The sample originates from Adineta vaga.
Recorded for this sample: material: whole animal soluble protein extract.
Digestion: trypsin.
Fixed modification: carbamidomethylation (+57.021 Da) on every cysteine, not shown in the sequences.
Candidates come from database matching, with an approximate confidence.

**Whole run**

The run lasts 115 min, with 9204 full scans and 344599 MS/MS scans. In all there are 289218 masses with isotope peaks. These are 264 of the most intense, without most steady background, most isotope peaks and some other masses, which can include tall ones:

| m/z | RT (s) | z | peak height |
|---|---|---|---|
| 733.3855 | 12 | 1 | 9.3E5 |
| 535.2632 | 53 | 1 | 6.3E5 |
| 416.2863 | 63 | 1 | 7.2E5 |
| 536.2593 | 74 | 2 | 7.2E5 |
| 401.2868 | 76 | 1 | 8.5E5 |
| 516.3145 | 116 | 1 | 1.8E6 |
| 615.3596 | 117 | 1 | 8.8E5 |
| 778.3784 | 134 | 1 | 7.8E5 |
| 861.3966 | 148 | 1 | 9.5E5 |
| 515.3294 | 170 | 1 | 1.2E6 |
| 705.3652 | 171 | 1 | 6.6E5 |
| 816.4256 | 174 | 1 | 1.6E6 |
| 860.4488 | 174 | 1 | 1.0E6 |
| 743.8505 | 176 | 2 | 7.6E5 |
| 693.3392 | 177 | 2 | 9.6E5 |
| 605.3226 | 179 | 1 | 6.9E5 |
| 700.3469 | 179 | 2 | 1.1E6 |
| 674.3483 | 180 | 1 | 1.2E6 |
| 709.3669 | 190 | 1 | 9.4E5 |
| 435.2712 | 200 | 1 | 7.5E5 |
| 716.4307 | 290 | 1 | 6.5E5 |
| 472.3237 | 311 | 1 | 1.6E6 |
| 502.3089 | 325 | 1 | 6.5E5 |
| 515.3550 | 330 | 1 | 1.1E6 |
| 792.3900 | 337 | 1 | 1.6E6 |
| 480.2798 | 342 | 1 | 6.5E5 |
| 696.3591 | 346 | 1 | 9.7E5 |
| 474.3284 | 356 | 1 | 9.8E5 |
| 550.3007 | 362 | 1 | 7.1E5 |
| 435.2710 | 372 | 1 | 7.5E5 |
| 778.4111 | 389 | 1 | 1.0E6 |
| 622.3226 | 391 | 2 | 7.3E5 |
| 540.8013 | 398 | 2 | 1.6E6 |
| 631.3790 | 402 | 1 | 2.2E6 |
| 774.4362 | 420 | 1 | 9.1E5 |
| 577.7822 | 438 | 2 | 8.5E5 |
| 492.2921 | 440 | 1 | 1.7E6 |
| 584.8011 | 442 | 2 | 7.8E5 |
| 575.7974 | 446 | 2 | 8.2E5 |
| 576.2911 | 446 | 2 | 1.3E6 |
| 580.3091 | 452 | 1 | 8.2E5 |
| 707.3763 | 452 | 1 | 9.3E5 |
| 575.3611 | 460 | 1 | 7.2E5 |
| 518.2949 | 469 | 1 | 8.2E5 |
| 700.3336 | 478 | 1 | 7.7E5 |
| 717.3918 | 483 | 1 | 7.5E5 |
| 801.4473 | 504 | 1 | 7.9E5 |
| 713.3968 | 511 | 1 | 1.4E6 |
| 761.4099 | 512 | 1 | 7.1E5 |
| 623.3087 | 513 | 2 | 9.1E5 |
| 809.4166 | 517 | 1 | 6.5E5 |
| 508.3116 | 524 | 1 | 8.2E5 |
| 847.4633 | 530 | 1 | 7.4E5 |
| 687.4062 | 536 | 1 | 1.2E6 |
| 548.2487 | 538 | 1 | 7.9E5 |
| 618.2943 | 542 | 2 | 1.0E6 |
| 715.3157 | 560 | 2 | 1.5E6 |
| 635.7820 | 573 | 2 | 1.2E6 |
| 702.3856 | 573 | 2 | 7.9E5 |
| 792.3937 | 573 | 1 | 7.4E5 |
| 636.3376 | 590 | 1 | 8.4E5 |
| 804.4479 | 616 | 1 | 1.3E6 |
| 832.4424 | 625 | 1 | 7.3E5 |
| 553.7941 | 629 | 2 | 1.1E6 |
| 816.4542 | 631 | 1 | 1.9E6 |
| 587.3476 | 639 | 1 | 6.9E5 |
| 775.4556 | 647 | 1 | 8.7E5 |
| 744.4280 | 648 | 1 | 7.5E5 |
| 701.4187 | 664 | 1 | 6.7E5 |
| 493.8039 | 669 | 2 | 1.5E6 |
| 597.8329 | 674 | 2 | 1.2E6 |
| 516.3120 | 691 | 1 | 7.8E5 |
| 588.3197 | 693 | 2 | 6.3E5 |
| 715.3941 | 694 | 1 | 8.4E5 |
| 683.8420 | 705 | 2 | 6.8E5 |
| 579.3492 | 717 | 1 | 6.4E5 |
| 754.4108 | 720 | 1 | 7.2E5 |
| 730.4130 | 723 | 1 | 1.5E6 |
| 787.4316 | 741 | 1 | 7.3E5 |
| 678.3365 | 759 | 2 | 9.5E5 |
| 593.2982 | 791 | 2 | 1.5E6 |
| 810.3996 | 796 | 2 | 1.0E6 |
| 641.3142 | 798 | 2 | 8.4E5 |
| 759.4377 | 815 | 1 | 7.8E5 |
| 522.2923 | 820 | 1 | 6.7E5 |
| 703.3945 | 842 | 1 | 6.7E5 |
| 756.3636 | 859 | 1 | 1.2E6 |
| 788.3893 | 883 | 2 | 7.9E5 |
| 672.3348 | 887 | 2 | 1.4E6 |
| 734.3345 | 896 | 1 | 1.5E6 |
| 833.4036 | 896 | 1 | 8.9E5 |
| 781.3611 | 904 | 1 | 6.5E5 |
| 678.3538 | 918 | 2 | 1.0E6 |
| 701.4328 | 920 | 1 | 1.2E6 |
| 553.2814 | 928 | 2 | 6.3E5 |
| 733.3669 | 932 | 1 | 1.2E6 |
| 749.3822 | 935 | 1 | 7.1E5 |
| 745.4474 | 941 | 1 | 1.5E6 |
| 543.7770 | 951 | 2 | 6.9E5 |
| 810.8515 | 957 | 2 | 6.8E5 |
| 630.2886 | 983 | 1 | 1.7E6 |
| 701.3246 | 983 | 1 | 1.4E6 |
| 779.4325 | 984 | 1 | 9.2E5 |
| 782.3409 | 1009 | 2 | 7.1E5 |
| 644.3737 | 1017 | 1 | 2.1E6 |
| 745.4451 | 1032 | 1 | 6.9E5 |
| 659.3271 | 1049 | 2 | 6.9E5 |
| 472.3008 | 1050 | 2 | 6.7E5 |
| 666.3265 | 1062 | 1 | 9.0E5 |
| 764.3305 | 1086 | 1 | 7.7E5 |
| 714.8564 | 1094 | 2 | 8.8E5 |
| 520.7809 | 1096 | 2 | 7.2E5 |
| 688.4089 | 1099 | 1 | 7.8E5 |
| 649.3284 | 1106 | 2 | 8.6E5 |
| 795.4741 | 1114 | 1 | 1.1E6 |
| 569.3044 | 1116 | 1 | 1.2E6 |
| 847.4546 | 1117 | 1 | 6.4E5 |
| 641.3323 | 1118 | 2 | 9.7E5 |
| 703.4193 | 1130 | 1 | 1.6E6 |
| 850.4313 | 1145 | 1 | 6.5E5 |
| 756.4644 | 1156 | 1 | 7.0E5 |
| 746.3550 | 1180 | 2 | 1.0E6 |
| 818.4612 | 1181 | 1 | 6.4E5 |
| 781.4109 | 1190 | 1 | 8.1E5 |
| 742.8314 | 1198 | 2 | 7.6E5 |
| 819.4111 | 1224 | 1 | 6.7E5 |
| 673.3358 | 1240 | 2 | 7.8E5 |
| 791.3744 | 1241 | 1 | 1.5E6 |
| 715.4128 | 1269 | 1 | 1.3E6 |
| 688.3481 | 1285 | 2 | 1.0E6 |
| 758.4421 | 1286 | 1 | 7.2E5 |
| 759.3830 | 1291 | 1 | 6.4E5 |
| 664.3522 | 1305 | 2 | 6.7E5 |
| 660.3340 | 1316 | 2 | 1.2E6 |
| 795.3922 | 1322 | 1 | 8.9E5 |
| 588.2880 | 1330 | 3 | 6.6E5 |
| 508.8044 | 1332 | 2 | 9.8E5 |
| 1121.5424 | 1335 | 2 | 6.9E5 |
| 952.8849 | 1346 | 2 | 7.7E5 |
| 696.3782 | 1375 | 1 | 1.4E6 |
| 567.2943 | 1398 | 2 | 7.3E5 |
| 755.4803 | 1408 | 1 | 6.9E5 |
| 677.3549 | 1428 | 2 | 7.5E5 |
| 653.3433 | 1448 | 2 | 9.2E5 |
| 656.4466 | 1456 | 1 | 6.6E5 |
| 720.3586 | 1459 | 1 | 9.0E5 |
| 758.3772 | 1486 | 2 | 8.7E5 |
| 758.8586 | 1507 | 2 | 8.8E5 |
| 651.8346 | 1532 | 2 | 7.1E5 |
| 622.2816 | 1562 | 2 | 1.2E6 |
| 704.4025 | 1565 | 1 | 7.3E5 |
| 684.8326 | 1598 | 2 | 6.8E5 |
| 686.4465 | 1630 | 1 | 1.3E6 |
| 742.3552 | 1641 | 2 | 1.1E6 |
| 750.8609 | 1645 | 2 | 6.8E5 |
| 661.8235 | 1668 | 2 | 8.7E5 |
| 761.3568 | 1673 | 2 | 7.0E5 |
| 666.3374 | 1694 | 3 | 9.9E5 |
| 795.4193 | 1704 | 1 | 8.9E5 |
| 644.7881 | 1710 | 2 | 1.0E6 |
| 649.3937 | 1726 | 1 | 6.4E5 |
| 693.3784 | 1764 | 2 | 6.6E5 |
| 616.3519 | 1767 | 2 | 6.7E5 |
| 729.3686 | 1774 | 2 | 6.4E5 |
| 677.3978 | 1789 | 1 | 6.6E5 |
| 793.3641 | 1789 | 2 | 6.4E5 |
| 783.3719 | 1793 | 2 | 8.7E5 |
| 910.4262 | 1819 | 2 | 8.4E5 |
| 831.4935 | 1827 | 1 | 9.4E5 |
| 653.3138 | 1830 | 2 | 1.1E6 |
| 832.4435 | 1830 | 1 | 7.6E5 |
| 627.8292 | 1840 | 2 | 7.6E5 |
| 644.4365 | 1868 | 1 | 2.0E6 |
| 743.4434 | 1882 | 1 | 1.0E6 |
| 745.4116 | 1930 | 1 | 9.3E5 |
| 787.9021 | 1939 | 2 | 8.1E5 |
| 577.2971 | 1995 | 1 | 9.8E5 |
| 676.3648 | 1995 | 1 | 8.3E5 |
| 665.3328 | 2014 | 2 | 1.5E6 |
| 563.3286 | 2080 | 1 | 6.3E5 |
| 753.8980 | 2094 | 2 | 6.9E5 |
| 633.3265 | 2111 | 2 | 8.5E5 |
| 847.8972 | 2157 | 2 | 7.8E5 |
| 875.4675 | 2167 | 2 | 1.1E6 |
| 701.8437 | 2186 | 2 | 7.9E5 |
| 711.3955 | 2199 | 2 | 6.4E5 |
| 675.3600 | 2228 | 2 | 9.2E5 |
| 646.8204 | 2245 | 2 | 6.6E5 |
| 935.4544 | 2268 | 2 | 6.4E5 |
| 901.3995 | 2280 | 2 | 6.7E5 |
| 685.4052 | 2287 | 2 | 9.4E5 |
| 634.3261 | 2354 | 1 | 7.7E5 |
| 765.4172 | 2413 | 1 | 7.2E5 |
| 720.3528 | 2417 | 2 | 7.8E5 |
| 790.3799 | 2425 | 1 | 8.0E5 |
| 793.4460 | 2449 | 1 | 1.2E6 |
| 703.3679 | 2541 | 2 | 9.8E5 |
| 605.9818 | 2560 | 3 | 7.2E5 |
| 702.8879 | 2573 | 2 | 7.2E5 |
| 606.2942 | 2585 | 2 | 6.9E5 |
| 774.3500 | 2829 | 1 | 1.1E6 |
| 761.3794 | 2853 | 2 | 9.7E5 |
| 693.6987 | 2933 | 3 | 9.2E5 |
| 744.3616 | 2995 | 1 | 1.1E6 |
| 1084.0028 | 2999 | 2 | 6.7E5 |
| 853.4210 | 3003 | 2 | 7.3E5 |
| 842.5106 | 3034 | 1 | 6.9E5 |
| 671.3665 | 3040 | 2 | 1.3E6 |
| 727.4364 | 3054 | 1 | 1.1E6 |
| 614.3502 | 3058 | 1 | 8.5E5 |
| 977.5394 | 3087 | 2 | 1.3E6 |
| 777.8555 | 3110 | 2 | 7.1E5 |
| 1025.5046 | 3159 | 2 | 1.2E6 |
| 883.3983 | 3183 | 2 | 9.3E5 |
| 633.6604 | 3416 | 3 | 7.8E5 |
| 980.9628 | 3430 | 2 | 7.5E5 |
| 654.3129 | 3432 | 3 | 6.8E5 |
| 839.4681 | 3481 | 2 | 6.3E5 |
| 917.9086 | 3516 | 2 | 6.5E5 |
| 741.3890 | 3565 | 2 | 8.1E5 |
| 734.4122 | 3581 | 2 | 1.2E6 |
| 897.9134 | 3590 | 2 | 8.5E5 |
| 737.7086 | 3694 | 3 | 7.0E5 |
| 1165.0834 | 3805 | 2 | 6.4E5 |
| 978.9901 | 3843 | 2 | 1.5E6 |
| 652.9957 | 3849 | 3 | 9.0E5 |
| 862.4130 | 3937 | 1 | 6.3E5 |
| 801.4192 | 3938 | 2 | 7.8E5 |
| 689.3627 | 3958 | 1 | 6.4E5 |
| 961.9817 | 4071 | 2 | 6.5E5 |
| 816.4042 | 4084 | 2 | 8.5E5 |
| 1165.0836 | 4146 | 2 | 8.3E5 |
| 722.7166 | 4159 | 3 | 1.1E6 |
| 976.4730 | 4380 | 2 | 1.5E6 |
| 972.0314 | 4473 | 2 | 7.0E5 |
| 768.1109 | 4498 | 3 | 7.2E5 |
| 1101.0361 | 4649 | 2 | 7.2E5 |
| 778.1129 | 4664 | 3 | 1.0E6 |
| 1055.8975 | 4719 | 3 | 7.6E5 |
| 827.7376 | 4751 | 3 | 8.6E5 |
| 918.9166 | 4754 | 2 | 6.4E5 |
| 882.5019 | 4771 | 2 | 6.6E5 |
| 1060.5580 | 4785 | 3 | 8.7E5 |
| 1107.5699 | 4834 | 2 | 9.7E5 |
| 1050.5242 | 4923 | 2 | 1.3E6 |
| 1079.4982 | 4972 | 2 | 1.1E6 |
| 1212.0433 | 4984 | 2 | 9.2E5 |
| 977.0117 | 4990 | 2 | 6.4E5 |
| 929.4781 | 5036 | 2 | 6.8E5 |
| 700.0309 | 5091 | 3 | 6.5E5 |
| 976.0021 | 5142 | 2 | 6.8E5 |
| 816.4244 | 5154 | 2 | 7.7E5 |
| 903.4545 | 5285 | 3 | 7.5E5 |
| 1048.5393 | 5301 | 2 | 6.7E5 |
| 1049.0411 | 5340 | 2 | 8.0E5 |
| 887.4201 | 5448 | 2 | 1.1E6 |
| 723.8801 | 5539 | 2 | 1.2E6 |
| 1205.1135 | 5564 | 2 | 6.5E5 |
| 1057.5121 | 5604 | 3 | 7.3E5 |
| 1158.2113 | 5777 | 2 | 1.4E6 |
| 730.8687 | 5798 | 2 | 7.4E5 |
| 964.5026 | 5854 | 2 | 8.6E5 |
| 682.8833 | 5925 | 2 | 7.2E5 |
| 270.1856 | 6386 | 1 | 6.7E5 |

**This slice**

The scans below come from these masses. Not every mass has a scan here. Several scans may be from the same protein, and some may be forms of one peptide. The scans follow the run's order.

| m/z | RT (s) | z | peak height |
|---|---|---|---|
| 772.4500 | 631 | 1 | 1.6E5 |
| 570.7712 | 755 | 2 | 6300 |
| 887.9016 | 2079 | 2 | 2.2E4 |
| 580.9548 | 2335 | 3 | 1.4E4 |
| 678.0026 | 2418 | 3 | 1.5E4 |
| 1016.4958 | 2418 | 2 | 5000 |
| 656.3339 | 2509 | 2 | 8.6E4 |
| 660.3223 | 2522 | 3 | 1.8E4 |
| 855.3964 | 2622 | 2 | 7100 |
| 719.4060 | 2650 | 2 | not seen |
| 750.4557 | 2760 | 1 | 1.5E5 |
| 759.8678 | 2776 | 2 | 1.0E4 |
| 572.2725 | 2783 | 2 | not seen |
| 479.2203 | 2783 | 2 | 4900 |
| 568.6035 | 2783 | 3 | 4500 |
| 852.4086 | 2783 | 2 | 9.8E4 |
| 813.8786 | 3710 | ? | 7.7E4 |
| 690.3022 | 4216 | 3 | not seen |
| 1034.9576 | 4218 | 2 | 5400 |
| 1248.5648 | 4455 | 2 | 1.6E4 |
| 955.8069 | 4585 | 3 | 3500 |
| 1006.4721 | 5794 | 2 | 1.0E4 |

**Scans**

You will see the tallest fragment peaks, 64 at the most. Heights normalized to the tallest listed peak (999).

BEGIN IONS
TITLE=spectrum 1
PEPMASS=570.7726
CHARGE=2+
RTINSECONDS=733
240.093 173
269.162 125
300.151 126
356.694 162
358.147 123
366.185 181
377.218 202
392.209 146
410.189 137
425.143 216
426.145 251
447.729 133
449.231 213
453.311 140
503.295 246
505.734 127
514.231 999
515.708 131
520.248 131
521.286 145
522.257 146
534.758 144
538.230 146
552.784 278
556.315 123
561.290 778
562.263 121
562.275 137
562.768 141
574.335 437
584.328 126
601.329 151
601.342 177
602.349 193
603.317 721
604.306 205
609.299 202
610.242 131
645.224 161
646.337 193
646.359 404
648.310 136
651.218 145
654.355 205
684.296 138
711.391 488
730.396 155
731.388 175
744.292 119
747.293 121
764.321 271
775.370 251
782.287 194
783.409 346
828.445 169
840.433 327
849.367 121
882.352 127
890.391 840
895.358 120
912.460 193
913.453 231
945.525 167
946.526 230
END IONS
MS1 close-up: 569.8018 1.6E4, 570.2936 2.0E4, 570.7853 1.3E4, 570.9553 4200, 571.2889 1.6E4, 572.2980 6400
Annotated peaks: none made
Rank 1: unknown

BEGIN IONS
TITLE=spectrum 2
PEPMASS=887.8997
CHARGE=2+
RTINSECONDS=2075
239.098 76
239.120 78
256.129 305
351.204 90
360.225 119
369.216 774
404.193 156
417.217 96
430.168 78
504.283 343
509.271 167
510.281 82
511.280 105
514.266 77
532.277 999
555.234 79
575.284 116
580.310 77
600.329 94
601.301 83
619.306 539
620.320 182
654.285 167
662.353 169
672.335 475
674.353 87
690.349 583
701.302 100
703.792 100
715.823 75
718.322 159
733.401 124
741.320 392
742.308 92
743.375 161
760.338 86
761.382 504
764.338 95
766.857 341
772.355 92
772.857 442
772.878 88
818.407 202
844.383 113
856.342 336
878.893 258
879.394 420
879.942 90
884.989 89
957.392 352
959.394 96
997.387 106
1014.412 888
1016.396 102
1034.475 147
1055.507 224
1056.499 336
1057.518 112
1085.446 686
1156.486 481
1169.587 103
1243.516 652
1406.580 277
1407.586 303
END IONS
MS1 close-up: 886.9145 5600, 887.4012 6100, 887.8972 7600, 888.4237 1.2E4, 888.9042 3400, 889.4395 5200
Annotated peaks: 532.277: b5 | 1014.412: y9 | 369.216: b4 | 1085.446: y10 | 1243.516: y12 | 690.349: b7 | 619.306: b6 | 761.382: b8 | 1156.486: y11 | 672.335: b7-18 | 879.394: precursor-17^2 | 741.320: y6 | 957.392: y8 | 504.283: a5 | 856.342: y7 | 256.129: b3 | 1407.586: y13 isotope | 1406.580: y13 | 878.893: precursor-18^2 | 818.407: b9 | 662.353: a7 | 654.285: y5 | 743.375: b8-18 | 404.193: y3 | 1034.475: b11 | 844.383: y16^2 | 997.387: y9-17 | 703.792: y13^2 | 351.204: b4-18 | 760.338: y14^2 | 601.301: b6-18 | 514.266: b5-18
Rank 1: SPALYSAAGTN(+0.98)SSYNDR
Probability: 99%

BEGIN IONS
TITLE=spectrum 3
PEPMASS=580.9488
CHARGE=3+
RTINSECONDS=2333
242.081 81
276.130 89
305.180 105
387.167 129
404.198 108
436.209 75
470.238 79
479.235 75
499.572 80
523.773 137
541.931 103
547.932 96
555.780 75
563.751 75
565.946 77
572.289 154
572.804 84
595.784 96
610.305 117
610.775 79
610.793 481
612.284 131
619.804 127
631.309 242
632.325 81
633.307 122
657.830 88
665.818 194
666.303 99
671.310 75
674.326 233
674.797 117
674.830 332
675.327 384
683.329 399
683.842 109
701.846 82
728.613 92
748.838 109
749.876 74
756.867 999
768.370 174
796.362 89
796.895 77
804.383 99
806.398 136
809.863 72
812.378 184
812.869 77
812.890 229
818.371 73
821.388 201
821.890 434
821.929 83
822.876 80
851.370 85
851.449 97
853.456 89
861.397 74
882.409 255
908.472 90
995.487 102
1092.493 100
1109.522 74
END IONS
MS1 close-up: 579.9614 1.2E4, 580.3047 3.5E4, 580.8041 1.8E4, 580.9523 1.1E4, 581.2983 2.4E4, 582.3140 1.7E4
Annotated peaks: 756.867: y12^2 | 610.793: y10-17^2 | 683.329: y11^2 | 675.327: y11-17^2 isotope | 674.830: y11-17^2 | 882.409: y7 | 631.309: y5 | 674.326: y11-18^2 | 821.388: y13^2 | 812.378: y13-18^2 | 768.370: y6 | 610.305: y10-18^2 | 305.180: y3 | 995.487: y8 | 1092.493: y9-17 | 470.238: internal-QNLN | 812.869: y13-17^2 | 479.235: internal-NLNH | 555.780: b9^2 | 1109.522: y9
Rank 1: VEFQQNLNHYYTGK
Probability: 99%

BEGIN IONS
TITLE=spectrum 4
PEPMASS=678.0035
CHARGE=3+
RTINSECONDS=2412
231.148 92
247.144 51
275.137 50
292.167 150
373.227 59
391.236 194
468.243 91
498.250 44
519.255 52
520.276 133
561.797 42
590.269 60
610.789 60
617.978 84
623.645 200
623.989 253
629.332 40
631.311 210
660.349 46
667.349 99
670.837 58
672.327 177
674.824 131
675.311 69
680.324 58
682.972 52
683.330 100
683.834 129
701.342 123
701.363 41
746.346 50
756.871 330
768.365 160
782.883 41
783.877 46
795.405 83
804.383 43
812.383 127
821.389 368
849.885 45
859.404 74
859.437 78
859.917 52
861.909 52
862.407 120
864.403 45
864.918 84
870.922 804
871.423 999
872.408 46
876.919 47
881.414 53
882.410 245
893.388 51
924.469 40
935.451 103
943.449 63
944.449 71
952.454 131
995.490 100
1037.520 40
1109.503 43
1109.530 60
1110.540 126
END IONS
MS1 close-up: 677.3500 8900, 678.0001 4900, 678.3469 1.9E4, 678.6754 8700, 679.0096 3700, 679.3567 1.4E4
Against scan 3, the neutral mass is about 291.16 Da heavier. Recurring here: that scan's y5, y6, y7, y8, y9, y11^2, y12^2 and y13^2.
Annotated peaks: 871.423: y14^2 isotope | 870.922: y14^2 | 821.389: y13^2 | 756.871: y12^2 | 882.410: y7 | 631.311: y5 | 623.645: y15^3 | 391.236: b3 | 672.327: precursor-17^3 | 768.365: y6 | 292.167: b2 | 520.276: b4 | 674.824: y11-17^2 | 683.834: y11^2 isotope | 812.383: y13-18^2 | 701.342: b11^2 | 862.407: y14-17^2 | 995.490: y8 | 683.330: y11^2 | 667.349: b5 | 468.243: y4 | 795.405: b6 | 943.449: b15^2 | 610.789: y10-17^2 | 1109.530: y9 | 373.227: b3-18 | 861.909: y14-18^2 | 519.255: b8^2 | 275.137: b2-17 | 864.403: b13^2 | 498.250: y8^2 | 782.883: b12^2 | 1037.520: b8
Rank 1: YKVEFQQNLNHYYTGK
Probability: 99%

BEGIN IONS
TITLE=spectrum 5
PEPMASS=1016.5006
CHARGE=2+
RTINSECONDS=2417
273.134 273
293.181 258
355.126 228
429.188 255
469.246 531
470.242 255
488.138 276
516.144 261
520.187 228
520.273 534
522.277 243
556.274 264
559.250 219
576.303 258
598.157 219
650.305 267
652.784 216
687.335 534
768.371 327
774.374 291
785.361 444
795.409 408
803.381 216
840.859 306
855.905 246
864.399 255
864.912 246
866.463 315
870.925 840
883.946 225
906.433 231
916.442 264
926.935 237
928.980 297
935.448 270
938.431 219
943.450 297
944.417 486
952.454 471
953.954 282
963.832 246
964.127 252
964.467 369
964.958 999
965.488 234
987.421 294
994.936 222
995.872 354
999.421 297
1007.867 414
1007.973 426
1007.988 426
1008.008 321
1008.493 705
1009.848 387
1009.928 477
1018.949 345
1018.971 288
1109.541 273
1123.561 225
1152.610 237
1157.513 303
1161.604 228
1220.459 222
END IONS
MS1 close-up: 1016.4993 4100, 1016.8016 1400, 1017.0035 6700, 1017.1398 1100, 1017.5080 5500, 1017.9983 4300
The same neutral mass as scan 4, in a different charge state and at about the same time. The peaks in common include scan 4's b4, b6, b15^2, y6, y9 and y14^2.
Annotated peaks: 870.925: y14^2 | 1008.493: precursor-17^2 isotope | 520.273: b4 | 1007.988: precursor-17^2 | 795.409: b6 | 768.371: y6 | 943.450: b15^2 | 774.374: b12-17^2 | 1109.541: y9 | 855.905: b13-17^2 | 906.433: b7-17
Rank 1: YKVEFQQNLNHYYTGK
Probability: 55%
Close rivals: none of these, probability 45%

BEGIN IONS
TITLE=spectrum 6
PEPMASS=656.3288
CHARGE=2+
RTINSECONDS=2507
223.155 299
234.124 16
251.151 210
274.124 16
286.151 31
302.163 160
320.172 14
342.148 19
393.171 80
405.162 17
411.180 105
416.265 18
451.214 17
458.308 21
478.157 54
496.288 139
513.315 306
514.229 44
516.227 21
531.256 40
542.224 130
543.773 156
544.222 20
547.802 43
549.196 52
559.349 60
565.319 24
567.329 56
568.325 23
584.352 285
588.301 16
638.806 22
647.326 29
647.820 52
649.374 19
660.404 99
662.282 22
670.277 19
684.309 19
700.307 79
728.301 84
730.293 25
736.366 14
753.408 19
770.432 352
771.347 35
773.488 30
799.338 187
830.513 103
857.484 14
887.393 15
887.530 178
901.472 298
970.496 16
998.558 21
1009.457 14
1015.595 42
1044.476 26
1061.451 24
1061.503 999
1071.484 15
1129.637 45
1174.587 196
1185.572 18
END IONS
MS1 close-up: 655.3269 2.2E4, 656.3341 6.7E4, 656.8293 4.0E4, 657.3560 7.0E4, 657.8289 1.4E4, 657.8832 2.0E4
Annotated peaks: 1061.503: y8 | 770.432: y6 | 513.315: y4 | 223.155: a2 | 901.472: y7 | 584.352: y5 | 251.151: b2 | 1174.587: y9 | 799.338: b6 | 496.288: y4-17 | 542.224: b4 | 411.180: b3 | 728.301: b5 | 393.171: b3-18 | 700.307: a5 | 567.329: y5-17 | 478.157: internal-CMW | 647.820: precursor-17^2 | 549.196: internal-CMWA | 514.229: a4 | 531.256: y8^2 | 771.347: a6 | 286.151: y2-17 | 647.326: precursor-18^2 | 1044.476: y8-17 | 753.408: y6-17 | 416.265: y3 | 405.162: internal-ICM | 274.124: internal-IC
Rank 1: HICMWAPIQR
Probability: 99%

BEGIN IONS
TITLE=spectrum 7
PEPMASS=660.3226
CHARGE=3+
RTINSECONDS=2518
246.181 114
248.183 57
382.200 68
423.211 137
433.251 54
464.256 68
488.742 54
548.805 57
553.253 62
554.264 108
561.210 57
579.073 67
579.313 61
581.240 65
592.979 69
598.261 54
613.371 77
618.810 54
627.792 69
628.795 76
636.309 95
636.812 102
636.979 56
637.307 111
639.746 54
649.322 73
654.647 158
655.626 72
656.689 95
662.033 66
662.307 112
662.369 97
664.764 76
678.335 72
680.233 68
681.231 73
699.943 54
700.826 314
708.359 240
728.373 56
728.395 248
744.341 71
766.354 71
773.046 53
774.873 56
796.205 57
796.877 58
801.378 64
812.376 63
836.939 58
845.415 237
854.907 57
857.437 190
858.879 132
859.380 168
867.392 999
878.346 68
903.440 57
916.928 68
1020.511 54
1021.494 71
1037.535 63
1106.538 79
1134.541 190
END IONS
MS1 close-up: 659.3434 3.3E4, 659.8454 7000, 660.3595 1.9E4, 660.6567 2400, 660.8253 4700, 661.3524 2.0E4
Annotated peaks: 867.392: b14^2 | 700.826: b11^2 | 728.395: b6 | 708.359: y6 | 845.415: y7 | 857.437: b7 | 1134.541: b9 | 859.380: b14-17^2 isotope | 654.647: precursor-17^3 | 423.211: y7^2 | 858.879: b14-17^2 | 246.181: y2 | 636.812: b10^2 isotope | 636.309: b10^2 | 613.371: b5 | 627.792: b10-17^2 | 916.928: b15^2 | 553.253: y9-17^2 | 579.313: y5 | 1020.511: b8
Rank 1: LRETLDEYNHEFADVK
Probability: 99%

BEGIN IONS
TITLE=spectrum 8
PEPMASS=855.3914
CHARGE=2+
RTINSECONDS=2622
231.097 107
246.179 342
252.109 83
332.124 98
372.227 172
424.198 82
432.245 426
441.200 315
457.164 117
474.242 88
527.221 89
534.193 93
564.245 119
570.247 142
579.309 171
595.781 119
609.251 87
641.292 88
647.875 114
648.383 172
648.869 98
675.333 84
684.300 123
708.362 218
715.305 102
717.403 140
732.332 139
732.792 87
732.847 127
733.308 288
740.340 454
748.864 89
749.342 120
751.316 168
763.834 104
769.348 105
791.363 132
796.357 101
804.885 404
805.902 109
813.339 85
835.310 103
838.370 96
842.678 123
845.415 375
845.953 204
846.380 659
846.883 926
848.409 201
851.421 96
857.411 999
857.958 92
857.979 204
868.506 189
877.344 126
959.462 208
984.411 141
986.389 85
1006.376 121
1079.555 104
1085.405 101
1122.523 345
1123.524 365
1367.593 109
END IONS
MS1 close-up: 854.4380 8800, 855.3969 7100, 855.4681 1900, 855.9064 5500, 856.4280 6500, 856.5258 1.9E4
Compared with scan 7, the neutral mass is about 269.18 Da lighter. The peaks in common include that scan's y2, y5, y6 and y7. Moved by the same mass, divided by the ion's charge: scan 7's b8 to 751.316 (b6 here), b14^2 to 732.792 (b12^2 here).
Annotated peaks: 846.883: precursor-17^2 | 846.380: precursor-18^2 | 740.340: y12^2 | 432.245: y4 | 845.415: y7 | 1123.524: y9 isotope | 1122.523: y9 | 246.179: y2 | 441.200: b4-18 | 733.308: b6-18 | 708.362: y6 | 959.462: y8 | 579.309: y5 | 751.316: b6 | 570.247: b5-18 | 984.411: b8-18 | 231.097: b2 | 732.792: b12^2 | 252.109: internal-NH
Rank 1: ETLDEYNHEFADVK
Probability: 99%

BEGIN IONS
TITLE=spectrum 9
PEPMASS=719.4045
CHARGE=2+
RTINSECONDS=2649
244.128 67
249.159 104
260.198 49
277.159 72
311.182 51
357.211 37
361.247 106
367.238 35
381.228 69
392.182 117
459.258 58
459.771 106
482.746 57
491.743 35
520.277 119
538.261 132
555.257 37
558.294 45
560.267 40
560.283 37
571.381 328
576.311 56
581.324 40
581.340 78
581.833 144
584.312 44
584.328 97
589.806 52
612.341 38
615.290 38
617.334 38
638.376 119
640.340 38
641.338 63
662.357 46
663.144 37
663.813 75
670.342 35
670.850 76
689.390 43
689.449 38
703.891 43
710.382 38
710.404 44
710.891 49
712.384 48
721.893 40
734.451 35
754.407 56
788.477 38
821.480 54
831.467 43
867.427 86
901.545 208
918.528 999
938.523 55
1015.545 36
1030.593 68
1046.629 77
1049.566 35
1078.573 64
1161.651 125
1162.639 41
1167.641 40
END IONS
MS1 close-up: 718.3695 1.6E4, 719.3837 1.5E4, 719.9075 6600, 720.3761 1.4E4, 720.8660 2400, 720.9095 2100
Annotated peaks: 918.528: y8 | 571.381: y5 | 1161.651: y10 | 520.277: b4 | 392.182: b3 | 361.247: y3 | 459.771: y8^2 | 249.159: a2 | 867.427: b7 | 1046.629: y9 | 277.159: b2 | 244.128: internal-DK | 482.746: b8^2 | 821.480: y7 | 589.806: b10^2 | 710.891: precursor-17^2 | 260.198: y2 | 558.294: internal-PSYPL | 710.404: precursor-18^2 | 581.324: y10^2 | 617.334: b5 | 734.451: y6
Rank 1: YLDKPSYPLTIK
Probability: 99%

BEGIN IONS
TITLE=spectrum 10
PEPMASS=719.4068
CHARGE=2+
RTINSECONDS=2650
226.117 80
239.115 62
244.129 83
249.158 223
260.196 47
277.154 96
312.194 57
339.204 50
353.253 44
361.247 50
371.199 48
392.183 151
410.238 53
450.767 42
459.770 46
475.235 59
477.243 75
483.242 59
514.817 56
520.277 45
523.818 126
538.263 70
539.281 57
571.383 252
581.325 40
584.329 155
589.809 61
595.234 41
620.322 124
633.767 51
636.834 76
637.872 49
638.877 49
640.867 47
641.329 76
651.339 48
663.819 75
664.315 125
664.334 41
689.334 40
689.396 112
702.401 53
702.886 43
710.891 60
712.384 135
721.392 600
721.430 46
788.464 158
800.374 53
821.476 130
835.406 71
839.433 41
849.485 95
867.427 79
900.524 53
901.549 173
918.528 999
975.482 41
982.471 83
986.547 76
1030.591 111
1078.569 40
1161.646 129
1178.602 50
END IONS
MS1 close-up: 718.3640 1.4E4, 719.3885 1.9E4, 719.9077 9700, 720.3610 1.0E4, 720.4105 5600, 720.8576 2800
Same precursor as scan 9 and at about the same time. The peaks in common include scan 9's y2, y3, y5, y7, y8, y8^2, y10 and y10^2.
Annotated peaks: 918.528: y8 | 571.383: y5 | 249.158: a2 | 392.183: b3 | 821.476: y7 | 1161.646: y10 | 523.818: y9^2 | 277.154: b2 | 244.129: internal-DK | 867.427: b7 | 589.809: b10^2 | 710.891: precursor-17^2 | 539.281: b9^2 | 312.194: internal-PLT | 514.817: y9-18^2 | 900.524: y8-18 | 361.247: y3 | 1178.602: b10 | 637.872: y11^2 | 260.196: y2 | 459.770: y8^2 | 520.277: b4 | 450.767: y8-18^2 | 839.433: a7 | 581.325: y10^2
Rank 1: YLDKPSYPLTIK
Probability: 99%

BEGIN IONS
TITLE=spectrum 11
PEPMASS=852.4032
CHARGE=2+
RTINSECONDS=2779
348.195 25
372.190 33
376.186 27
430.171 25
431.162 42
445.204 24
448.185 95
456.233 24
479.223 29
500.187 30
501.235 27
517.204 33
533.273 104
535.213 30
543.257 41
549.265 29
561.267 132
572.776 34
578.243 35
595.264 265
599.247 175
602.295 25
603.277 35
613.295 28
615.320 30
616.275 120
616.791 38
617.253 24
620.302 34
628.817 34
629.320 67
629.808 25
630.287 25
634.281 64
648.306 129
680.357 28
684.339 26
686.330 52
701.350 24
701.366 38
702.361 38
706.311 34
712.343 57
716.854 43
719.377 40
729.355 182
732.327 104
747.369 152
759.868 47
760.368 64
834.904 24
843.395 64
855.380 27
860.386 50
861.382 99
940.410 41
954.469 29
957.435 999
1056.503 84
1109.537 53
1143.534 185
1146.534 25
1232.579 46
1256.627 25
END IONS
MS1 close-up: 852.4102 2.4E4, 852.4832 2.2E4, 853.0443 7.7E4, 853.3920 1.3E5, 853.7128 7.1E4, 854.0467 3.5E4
Annotated peaks: 957.435: y8 | 595.264: y4 | 1143.534: y10 | 729.355: b7-18 | 747.369: b7 | 561.267: b5 | 648.306: b6 | 533.273: a5 | 732.327: y5 | 448.185: b4 | 1056.503: y9 | 760.368: y13^2 isotope | 843.395: precursor-18^2 | 1109.537: b11 | 686.330: y12^2 | 860.386: y7 | 759.868: y13^2 | 431.162: b4-17 | 543.257: b5-18 | 940.410: y8-17 | 719.377: a7 | 578.243: y4-17 | 620.302: y11-17^2 | 628.817: y11^2 | 479.223: y8^2 | 954.469: b10-18 | 376.186: internal-FDI | 430.171: b4-18 | 1256.627: y11 | 630.287: b6-18
Rank 1: GQFDISVPGAHPCYR
Probability: 99%

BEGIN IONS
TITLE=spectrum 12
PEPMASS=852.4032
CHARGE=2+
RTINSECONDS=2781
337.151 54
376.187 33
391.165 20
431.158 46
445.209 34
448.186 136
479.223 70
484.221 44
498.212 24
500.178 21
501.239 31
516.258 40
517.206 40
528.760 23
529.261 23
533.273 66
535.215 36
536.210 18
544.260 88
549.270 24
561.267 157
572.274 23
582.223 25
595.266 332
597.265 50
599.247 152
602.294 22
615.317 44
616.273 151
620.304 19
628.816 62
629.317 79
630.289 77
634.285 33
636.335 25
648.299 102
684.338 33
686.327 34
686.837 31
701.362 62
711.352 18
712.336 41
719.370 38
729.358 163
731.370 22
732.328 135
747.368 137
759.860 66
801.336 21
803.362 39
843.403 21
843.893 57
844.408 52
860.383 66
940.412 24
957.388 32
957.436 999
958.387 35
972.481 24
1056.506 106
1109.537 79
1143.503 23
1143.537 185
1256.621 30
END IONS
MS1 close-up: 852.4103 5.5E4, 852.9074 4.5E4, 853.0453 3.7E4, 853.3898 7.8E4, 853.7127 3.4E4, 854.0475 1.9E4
Same precursor as scan 11 and at about the same time. The peaks in common include that scan's y8, y8^2, y9, y10, y11, y11^2, y12^2 and y13^2.
Annotated peaks: 957.436: y8 | 595.266: y4 | 1143.537: y10 | 729.358: b7-18 | 561.267: b5 | 747.368: b7 | 448.186: b4 | 732.328: y5 | 1056.506: y9 | 648.299: b6 | 1109.537: b11 | 629.317: y11^2 isotope | 630.289: b6-18 | 479.223: y8^2 | 759.860: y13^2 | 860.383: y7 | 533.273: a5 | 628.816: y11^2 | 843.893: precursor-17^2 | 431.158: b4-17 | 803.362: y6 | 719.370: a7 | 686.327: y12^2 | 376.187: internal-FDI | 1256.621: y11 | 498.212: y3 | 940.412: y8-17 | 972.481: b10 | 529.261: y9^2 isotope | 528.760: y9^2 | 572.274: y10^2 | 843.403: precursor-18^2 | 391.165: internal-QFD | 620.304: y11-17^2
Rank 1: GQFDISVPGAHPCYR
Probability: 99%

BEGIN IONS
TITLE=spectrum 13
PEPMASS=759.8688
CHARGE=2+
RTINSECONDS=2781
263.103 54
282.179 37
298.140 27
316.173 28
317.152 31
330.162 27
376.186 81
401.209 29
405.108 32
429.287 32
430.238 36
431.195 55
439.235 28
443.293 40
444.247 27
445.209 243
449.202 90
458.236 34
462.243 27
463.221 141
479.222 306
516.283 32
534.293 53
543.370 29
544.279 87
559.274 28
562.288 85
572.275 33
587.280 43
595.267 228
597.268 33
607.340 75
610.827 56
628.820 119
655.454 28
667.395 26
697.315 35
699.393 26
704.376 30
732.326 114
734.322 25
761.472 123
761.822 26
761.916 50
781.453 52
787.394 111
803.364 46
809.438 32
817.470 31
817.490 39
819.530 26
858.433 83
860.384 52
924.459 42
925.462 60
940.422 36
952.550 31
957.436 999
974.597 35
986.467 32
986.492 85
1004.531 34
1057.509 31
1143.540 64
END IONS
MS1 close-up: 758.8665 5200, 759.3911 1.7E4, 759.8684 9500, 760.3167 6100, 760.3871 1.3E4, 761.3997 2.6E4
Against scan 11, the neutral mass is about 185.07 Da lighter. Shared peaks include scan 11's y4, y5, y7, y8, y8^2, y10 and y11^2. Shifted by that mass: that scan's b7 to 562.288 (b5 here), b11 to 924.459 (b9 here).
Annotated peaks: 957.436: y8 | 479.222: y8^2 | 445.209: b4-18 | 595.267: y4 | 463.221: b4 | 628.820: y11^2 | 732.326: y5 | 787.394: b8 | 544.279: b5-18 | 562.288: b5 | 376.186: b3 | 1143.540: y10 | 263.103: b2 | 534.293: a5 | 860.384: y7 | 803.364: y6 | 924.459: b9 | 572.275: y10^2
Rank 1: FDISVPGAHPCYR
Probability: 99%

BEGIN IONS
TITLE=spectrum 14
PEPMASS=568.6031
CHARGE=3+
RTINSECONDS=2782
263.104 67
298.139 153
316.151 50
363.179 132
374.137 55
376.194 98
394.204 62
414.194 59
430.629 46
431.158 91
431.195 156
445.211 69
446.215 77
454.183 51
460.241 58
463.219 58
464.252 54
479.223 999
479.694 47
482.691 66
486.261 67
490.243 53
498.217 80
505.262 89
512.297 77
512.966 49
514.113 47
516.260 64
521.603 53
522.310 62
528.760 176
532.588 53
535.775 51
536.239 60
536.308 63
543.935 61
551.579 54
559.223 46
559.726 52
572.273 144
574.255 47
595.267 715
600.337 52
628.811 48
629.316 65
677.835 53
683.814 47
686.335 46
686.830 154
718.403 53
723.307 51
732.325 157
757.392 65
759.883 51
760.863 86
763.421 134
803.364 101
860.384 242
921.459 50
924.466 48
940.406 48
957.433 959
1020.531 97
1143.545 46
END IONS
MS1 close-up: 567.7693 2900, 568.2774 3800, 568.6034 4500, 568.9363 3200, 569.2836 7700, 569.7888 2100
Same neutral mass as scan 11, in a different charge state and at about the same time. The peaks in common include scan 11's y4, y5, y7, y8, y8^2, y10, y11^2 and y12^2.
Annotated peaks: 479.223: y8^2 | 957.433: y8 | 595.267: y4 | 860.384: y7 | 528.760: y9^2 | 732.325: y5 | 298.139: y4^2 | 572.273: y10^2 | 363.179: internal-PGAH | 803.364: y6 | 431.158: b4-17 | 498.217: y3 | 263.104: internal-FD | 629.316: y11^2 isotope | 463.219: internal-FDIS | 316.151: internal-DIS | 628.811: y11^2 | 940.406: y8-17 | 683.814: b13^2 | 686.335: y12^2 | 1143.545: y10
Rank 1: GQFDISVPGAHPCYR
Probability: 99%

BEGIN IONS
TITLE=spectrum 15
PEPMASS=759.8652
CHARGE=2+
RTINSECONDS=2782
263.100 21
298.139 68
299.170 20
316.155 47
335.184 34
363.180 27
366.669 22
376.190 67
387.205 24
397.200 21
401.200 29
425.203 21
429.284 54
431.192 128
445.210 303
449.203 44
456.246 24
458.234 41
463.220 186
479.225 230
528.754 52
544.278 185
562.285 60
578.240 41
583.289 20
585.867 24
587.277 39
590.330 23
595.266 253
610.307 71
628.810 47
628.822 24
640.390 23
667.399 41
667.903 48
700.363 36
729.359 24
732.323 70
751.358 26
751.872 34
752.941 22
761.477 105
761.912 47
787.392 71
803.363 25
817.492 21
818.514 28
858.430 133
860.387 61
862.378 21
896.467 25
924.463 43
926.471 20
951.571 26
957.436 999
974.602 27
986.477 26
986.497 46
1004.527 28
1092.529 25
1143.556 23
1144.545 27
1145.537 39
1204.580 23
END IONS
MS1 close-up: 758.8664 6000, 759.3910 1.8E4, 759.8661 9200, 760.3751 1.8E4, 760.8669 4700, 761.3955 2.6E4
The same precursor as scan 13 and at about the same time. Recurring here: that scan's y4, y5, y6, y7, y8, y8^2, y10 and y11^2.
Annotated peaks: 957.436: y8 | 445.210: b4-18 | 595.266: y4 | 479.225: y8^2 | 463.220: b4 | 544.278: b5-18 | 787.392: b8 | 732.323: y5 | 376.190: b3 | 860.387: y7 | 562.285: b5 | 528.754: y9^2 | 628.810: y11^2 | 924.463: b9 | 578.240: y4-17 | 363.180: internal-PGAH | 751.358: precursor-17^2 | 896.467: a9 | 803.363: y6 | 1143.556: y10 | 263.100: b2
Rank 1: FDISVPGAHPCYR
Probability: 99%

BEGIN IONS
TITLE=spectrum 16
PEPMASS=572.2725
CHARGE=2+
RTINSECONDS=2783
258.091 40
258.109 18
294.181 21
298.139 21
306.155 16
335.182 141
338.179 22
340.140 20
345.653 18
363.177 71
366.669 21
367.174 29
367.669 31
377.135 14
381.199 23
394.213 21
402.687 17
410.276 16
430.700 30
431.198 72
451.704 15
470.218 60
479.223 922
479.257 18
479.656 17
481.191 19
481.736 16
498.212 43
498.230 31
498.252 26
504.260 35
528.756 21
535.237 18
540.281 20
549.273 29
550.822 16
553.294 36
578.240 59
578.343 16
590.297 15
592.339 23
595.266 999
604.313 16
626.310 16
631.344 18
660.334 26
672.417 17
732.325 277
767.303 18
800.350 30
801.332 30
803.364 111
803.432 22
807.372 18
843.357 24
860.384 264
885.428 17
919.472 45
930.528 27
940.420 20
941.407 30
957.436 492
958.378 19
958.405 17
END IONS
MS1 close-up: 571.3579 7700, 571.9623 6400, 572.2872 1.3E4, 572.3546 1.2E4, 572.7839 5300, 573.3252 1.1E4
Relative to scan 15, the neutral mass is about 375.19 Da lighter. The peaks in common include that scan's y4, y5, y6, y7, y8, y8^2 and y9^2. Shifted by that mass: that scan's b9 to 549.273 (b6 here).
Annotated peaks: 595.266: y4 | 479.223: y8^2 | 957.436: y8 | 732.325: y5 | 860.384: y7 | 803.364: y6 | 363.177: internal-PGAH | 578.240: y4-17 | 498.212: y3 | 258.091: internal-PC | 430.700: y7^2 | 549.273: b6 | 843.357: y7-17 | 338.179: y2 | 366.669: y5^2 | 394.213: b5-18 | 528.756: y9^2 | 940.420: y8-17 | 481.191: y3-17 | 306.155: internal-AHP
Rank 1: SVPGAHPCYR
Probability: 99%

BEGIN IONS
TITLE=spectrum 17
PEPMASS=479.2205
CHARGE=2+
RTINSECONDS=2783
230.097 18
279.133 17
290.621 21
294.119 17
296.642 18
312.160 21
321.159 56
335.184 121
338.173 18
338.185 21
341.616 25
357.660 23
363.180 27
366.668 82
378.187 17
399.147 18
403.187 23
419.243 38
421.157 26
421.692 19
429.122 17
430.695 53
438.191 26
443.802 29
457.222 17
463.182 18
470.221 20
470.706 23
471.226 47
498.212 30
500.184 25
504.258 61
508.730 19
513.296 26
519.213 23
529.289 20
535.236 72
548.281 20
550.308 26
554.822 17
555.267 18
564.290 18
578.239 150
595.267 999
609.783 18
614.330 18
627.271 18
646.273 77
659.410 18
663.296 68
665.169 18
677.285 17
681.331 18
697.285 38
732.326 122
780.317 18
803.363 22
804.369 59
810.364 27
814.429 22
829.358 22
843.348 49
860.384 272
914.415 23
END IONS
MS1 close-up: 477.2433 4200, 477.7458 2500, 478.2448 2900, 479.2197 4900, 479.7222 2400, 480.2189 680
Relative to scan 16, the neutral mass is about 186.10 Da lighter. Shared peaks include scan 16's y2, y3, y4, y5, y5^2, y6, y7 and y7^2.
Annotated peaks: 595.267: y4 | 860.384: y7 | 578.239: y4-17 | 732.326: y5 | 335.184: a4 | 366.668: y5^2 | 321.159: y2-17 | 430.695: y7^2 | 843.348: y7-17 | 498.212: y3 | 363.180: b4 | 421.157: internal-PCY | 470.706: precursor-17^2 | 803.363: y6 | 338.185: y2 | 470.221: precursor-18^2
Rank 1: PGAHPCYR
Probability: 99%

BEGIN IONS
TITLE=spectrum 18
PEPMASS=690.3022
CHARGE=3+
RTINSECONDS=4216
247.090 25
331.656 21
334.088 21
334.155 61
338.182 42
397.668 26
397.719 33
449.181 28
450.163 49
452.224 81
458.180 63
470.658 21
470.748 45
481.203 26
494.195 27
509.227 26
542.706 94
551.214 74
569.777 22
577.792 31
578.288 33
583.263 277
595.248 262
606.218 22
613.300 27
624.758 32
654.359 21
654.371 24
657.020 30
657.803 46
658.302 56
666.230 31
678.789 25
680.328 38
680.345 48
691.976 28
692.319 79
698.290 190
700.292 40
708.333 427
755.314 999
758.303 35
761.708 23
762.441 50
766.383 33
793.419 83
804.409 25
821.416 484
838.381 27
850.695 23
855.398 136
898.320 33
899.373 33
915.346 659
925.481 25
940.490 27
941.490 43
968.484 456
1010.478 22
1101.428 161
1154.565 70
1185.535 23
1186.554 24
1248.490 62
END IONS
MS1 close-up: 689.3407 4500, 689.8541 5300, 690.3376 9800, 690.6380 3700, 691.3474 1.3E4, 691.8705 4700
Annotated peaks: 755.314: y6 | 915.346: y7 | 821.416: b7 | 968.484: b8 | 708.333: b6 | 583.263: y4 | 595.248: b5 | 698.290: y5 | 1101.428: y8 | 542.706: y8-17^2 | 793.419: a7 | 452.224: y3 | 551.214: y8^2 | 1154.565: b9 | 458.180: y7^2 | 1248.490: y9 | 334.155: internal-FW | 658.302: b10^2 isotope | 657.803: b10^2 | 338.182: y2 | 898.320: y7-17 | 578.288: b9^2 isotope | 624.758: y9^2 | 577.792: b9^2 | 940.490: a8 | 481.203: internal-DHDI
Rank 1: INDHDIIFWCGDMNYR
Probability: 99%

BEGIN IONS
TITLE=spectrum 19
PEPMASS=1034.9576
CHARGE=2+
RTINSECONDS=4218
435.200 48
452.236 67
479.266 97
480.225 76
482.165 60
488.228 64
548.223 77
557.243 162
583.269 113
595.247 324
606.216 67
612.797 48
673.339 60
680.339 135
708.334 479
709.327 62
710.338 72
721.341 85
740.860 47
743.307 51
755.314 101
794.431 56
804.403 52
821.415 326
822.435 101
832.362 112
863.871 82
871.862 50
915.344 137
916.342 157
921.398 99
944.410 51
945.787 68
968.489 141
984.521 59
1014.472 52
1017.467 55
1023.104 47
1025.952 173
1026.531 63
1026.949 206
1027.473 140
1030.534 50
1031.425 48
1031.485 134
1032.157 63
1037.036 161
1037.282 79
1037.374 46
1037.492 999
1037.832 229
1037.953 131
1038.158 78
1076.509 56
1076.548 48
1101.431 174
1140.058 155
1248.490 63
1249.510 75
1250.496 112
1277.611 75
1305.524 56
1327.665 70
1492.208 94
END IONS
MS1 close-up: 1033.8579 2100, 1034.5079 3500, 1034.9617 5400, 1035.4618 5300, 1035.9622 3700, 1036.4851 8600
The same neutral mass as scan 18, in a different charge state and at about the same time. The peaks in common include that scan's b6, b7, b8, y4, y6, y7, y8 and y9.
Annotated peaks: 708.334: b6 | 821.415: b7 | 595.247: b5 | 1101.431: y8 | 1025.952: precursor-18^2 | 916.342: y7 isotope | 968.489: b8 | 915.344: y7 | 680.339: a6 | 583.269: y4 | 755.314: y6 | 921.398: y14^2 | 479.266: internal-HDII | 863.871: y13^2 | 480.225: b4 | 1248.490: y9 | 482.165: internal-NDHD | 804.403: b7-17 | 435.200: y3-17
Rank 1: INDHDIIFWCGDMNYR
Probability: 99%

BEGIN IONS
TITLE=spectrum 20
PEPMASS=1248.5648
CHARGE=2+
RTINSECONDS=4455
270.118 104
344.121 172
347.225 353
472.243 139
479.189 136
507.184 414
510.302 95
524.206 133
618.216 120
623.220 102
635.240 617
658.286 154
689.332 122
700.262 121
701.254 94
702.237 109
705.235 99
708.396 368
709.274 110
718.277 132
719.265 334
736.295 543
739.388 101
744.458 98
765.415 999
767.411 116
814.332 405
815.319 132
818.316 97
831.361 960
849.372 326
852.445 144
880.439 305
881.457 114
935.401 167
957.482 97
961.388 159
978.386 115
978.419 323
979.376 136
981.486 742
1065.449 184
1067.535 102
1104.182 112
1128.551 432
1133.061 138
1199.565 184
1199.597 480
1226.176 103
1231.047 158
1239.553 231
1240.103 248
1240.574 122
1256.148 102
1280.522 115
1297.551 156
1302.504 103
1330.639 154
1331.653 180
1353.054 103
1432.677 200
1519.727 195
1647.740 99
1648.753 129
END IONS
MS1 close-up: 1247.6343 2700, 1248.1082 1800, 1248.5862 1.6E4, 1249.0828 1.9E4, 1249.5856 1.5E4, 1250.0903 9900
Annotated peaks: 765.415: y7 | 831.361: b7-18 | 981.486: y9 | 635.240: b5 | 736.295: b6 | 1199.597: y11 | 1128.551: y10 | 507.184: b4 | 708.396: y6 | 347.225: y3 | 719.265: b6-17 | 849.372: b7 | 978.419: b8 | 880.439: y8 | 1239.553: precursor-18^2 | 1065.449: b9 | 1331.653: y12 isotope | 344.121: b3 | 961.388: b8-17 | 1297.551: b11 | 1330.639: y12 | 472.243: internal-QTIE | 479.189: a4 | 718.277: b6-18 | 1648.753: y15 isotope | 618.216: b5-17 | 1280.522: b11-17 | 1647.740: y15 | 510.302: y4
Rank 1: NNDYQTIESTMAFTDGPTYSLK
Probability: 99%

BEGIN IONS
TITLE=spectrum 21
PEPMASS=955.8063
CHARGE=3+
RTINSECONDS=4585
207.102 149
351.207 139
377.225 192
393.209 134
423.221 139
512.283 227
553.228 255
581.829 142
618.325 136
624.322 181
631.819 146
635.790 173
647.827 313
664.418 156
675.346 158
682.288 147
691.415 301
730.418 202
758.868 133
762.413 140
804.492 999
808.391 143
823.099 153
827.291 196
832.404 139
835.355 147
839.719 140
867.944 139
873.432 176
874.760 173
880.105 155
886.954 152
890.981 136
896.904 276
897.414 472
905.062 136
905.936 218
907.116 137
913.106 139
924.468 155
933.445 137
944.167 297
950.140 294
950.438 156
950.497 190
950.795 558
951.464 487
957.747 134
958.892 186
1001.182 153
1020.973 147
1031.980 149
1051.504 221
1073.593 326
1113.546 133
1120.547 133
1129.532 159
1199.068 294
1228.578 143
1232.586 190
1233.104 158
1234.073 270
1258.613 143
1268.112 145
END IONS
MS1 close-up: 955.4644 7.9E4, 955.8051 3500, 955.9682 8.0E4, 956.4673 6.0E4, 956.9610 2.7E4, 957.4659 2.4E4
Annotated peaks: none made
Rank 1: no peptide assigned

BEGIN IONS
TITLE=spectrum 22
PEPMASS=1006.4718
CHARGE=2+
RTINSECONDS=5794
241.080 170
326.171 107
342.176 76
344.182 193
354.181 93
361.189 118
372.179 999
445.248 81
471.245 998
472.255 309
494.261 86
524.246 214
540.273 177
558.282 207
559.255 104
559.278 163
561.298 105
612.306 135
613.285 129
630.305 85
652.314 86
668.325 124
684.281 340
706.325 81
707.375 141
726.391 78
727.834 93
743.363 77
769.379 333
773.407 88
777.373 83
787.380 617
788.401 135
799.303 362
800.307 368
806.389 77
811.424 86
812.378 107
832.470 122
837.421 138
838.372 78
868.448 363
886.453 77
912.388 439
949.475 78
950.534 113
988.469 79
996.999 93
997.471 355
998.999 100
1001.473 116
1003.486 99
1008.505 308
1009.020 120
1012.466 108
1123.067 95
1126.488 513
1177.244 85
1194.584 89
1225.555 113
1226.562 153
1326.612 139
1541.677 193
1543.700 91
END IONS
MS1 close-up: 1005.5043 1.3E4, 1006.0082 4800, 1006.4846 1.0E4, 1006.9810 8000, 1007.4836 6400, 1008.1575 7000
Annotated peaks: 372.179: b3 | 471.245: b4 | 787.380: b7 | 1126.488: y9 | 912.388: y7 | 800.307: y6 isotope | 868.448: b8-18 | 799.303: y6 | 997.471: precursor-18^2 | 684.281: y5 | 769.379: b7-18 | 524.246: y4 | 558.282: b5 | 344.182: a3 | 1541.677: y13 | 540.273: b5-18 | 241.080: b2-18 | 1226.562: y10 isotope | 1326.612: y11 | 613.285: y10^2 | 668.325: b6-18 | 361.189: y3 | 1001.473: b9 | 1225.555: y10 | 812.378: y14-17^2 | 727.834: y12^2 | 886.453: b8
Rank 1: (+42.01)-TDIVSQTVDVLDCYEGR
Probability: 99%

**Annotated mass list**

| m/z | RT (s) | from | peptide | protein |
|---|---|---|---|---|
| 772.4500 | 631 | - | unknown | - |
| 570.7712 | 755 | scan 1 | unknown | - |
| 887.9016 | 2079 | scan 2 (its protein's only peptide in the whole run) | SPALYSAAGTN(+0.98)SSYNDR | Uncharacterized protein (A0A814GVI1) (rests on one peptide) |
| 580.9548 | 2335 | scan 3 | VEFQQNLNHYYTGK | Uncharacterized protein (B3G408) |
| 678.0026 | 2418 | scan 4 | YKVEFQQNLNHYYTGK | Uncharacterized protein (B3G408) |
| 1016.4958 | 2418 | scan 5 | YKVEFQQNLNHYYTGK (uncertain) | Uncharacterized protein (B3G408), if the peptide is right |
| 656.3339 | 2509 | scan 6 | HICMWAPIQR | Uncharacterized protein (B3G408) |
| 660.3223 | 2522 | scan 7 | LRETLDEYNHEFADVK | Protein CASP (A0A819CII3) |
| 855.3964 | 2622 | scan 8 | ETLDEYNHEFADVK | Protein CASP (A0A819CII3) |
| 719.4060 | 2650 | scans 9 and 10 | YLDKPSYPLTIK | Inositol polyphosphate-related phosphatase domain-containing protein (A0A814EIF0) |
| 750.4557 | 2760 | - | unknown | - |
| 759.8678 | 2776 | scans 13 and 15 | FDISVPGAHPCYR | Uncharacterized protein (B3G408) |
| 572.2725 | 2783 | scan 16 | SVPGAHPCYR | Uncharacterized protein (B3G408) |
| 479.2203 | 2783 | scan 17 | PGAHPCYR | Uncharacterized protein (B3G408) |
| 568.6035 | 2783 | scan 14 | GQFDISVPGAHPCYR | Uncharacterized protein (B3G408) |
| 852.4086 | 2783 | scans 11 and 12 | GQFDISVPGAHPCYR | Uncharacterized protein (B3G408) |
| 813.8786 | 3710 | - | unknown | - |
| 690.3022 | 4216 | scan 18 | INDHDIIFWCGDMNYR | Inositol polyphosphate-related phosphatase domain-containing protein (A0A814EIF0) |
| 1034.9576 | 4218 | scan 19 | INDHDIIFWCGDMNYR | Inositol polyphosphate-related phosphatase domain-containing protein (A0A814EIF0) |
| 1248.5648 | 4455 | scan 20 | NNDYQTIESTMAFTDGPTYSLK | Inositol polyphosphate-related phosphatase domain-containing protein (A0A814EIF0) |
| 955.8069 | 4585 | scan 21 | unknown | - |
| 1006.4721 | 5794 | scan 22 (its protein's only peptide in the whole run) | (+42.01)-TDIVSQTVDVLDCYEGR | Uncharacterized protein (A0A814ITT7) (rests on one peptide) |

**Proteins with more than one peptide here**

- Scans 3, 4, 6, 11, 12, 13, 14, 15, 16 and 17: 7 peptides of Uncharacterized protein (B3G408, Adineta vaga). These scans cover residues 20-44 and 69-84 of its 95 residues. Scan 5 may belong here too.
- Scans 7 and 8: 2 peptides of Protein CASP (OXD698_LOCUS18934, A0A819CII3, Adineta steineri). These scans cover residues 132-147 of its 1343 residues.
- Scans 9, 10, 18, 19 and 20: 3 peptides of Inositol polyphosphate-related phosphatase domain-containing protein (EDS130_LOCUS13159, A0A814EIF0, Adineta ricciae). These scans cover residues 187-208, 237-252 and 420-431 of its 722 residues.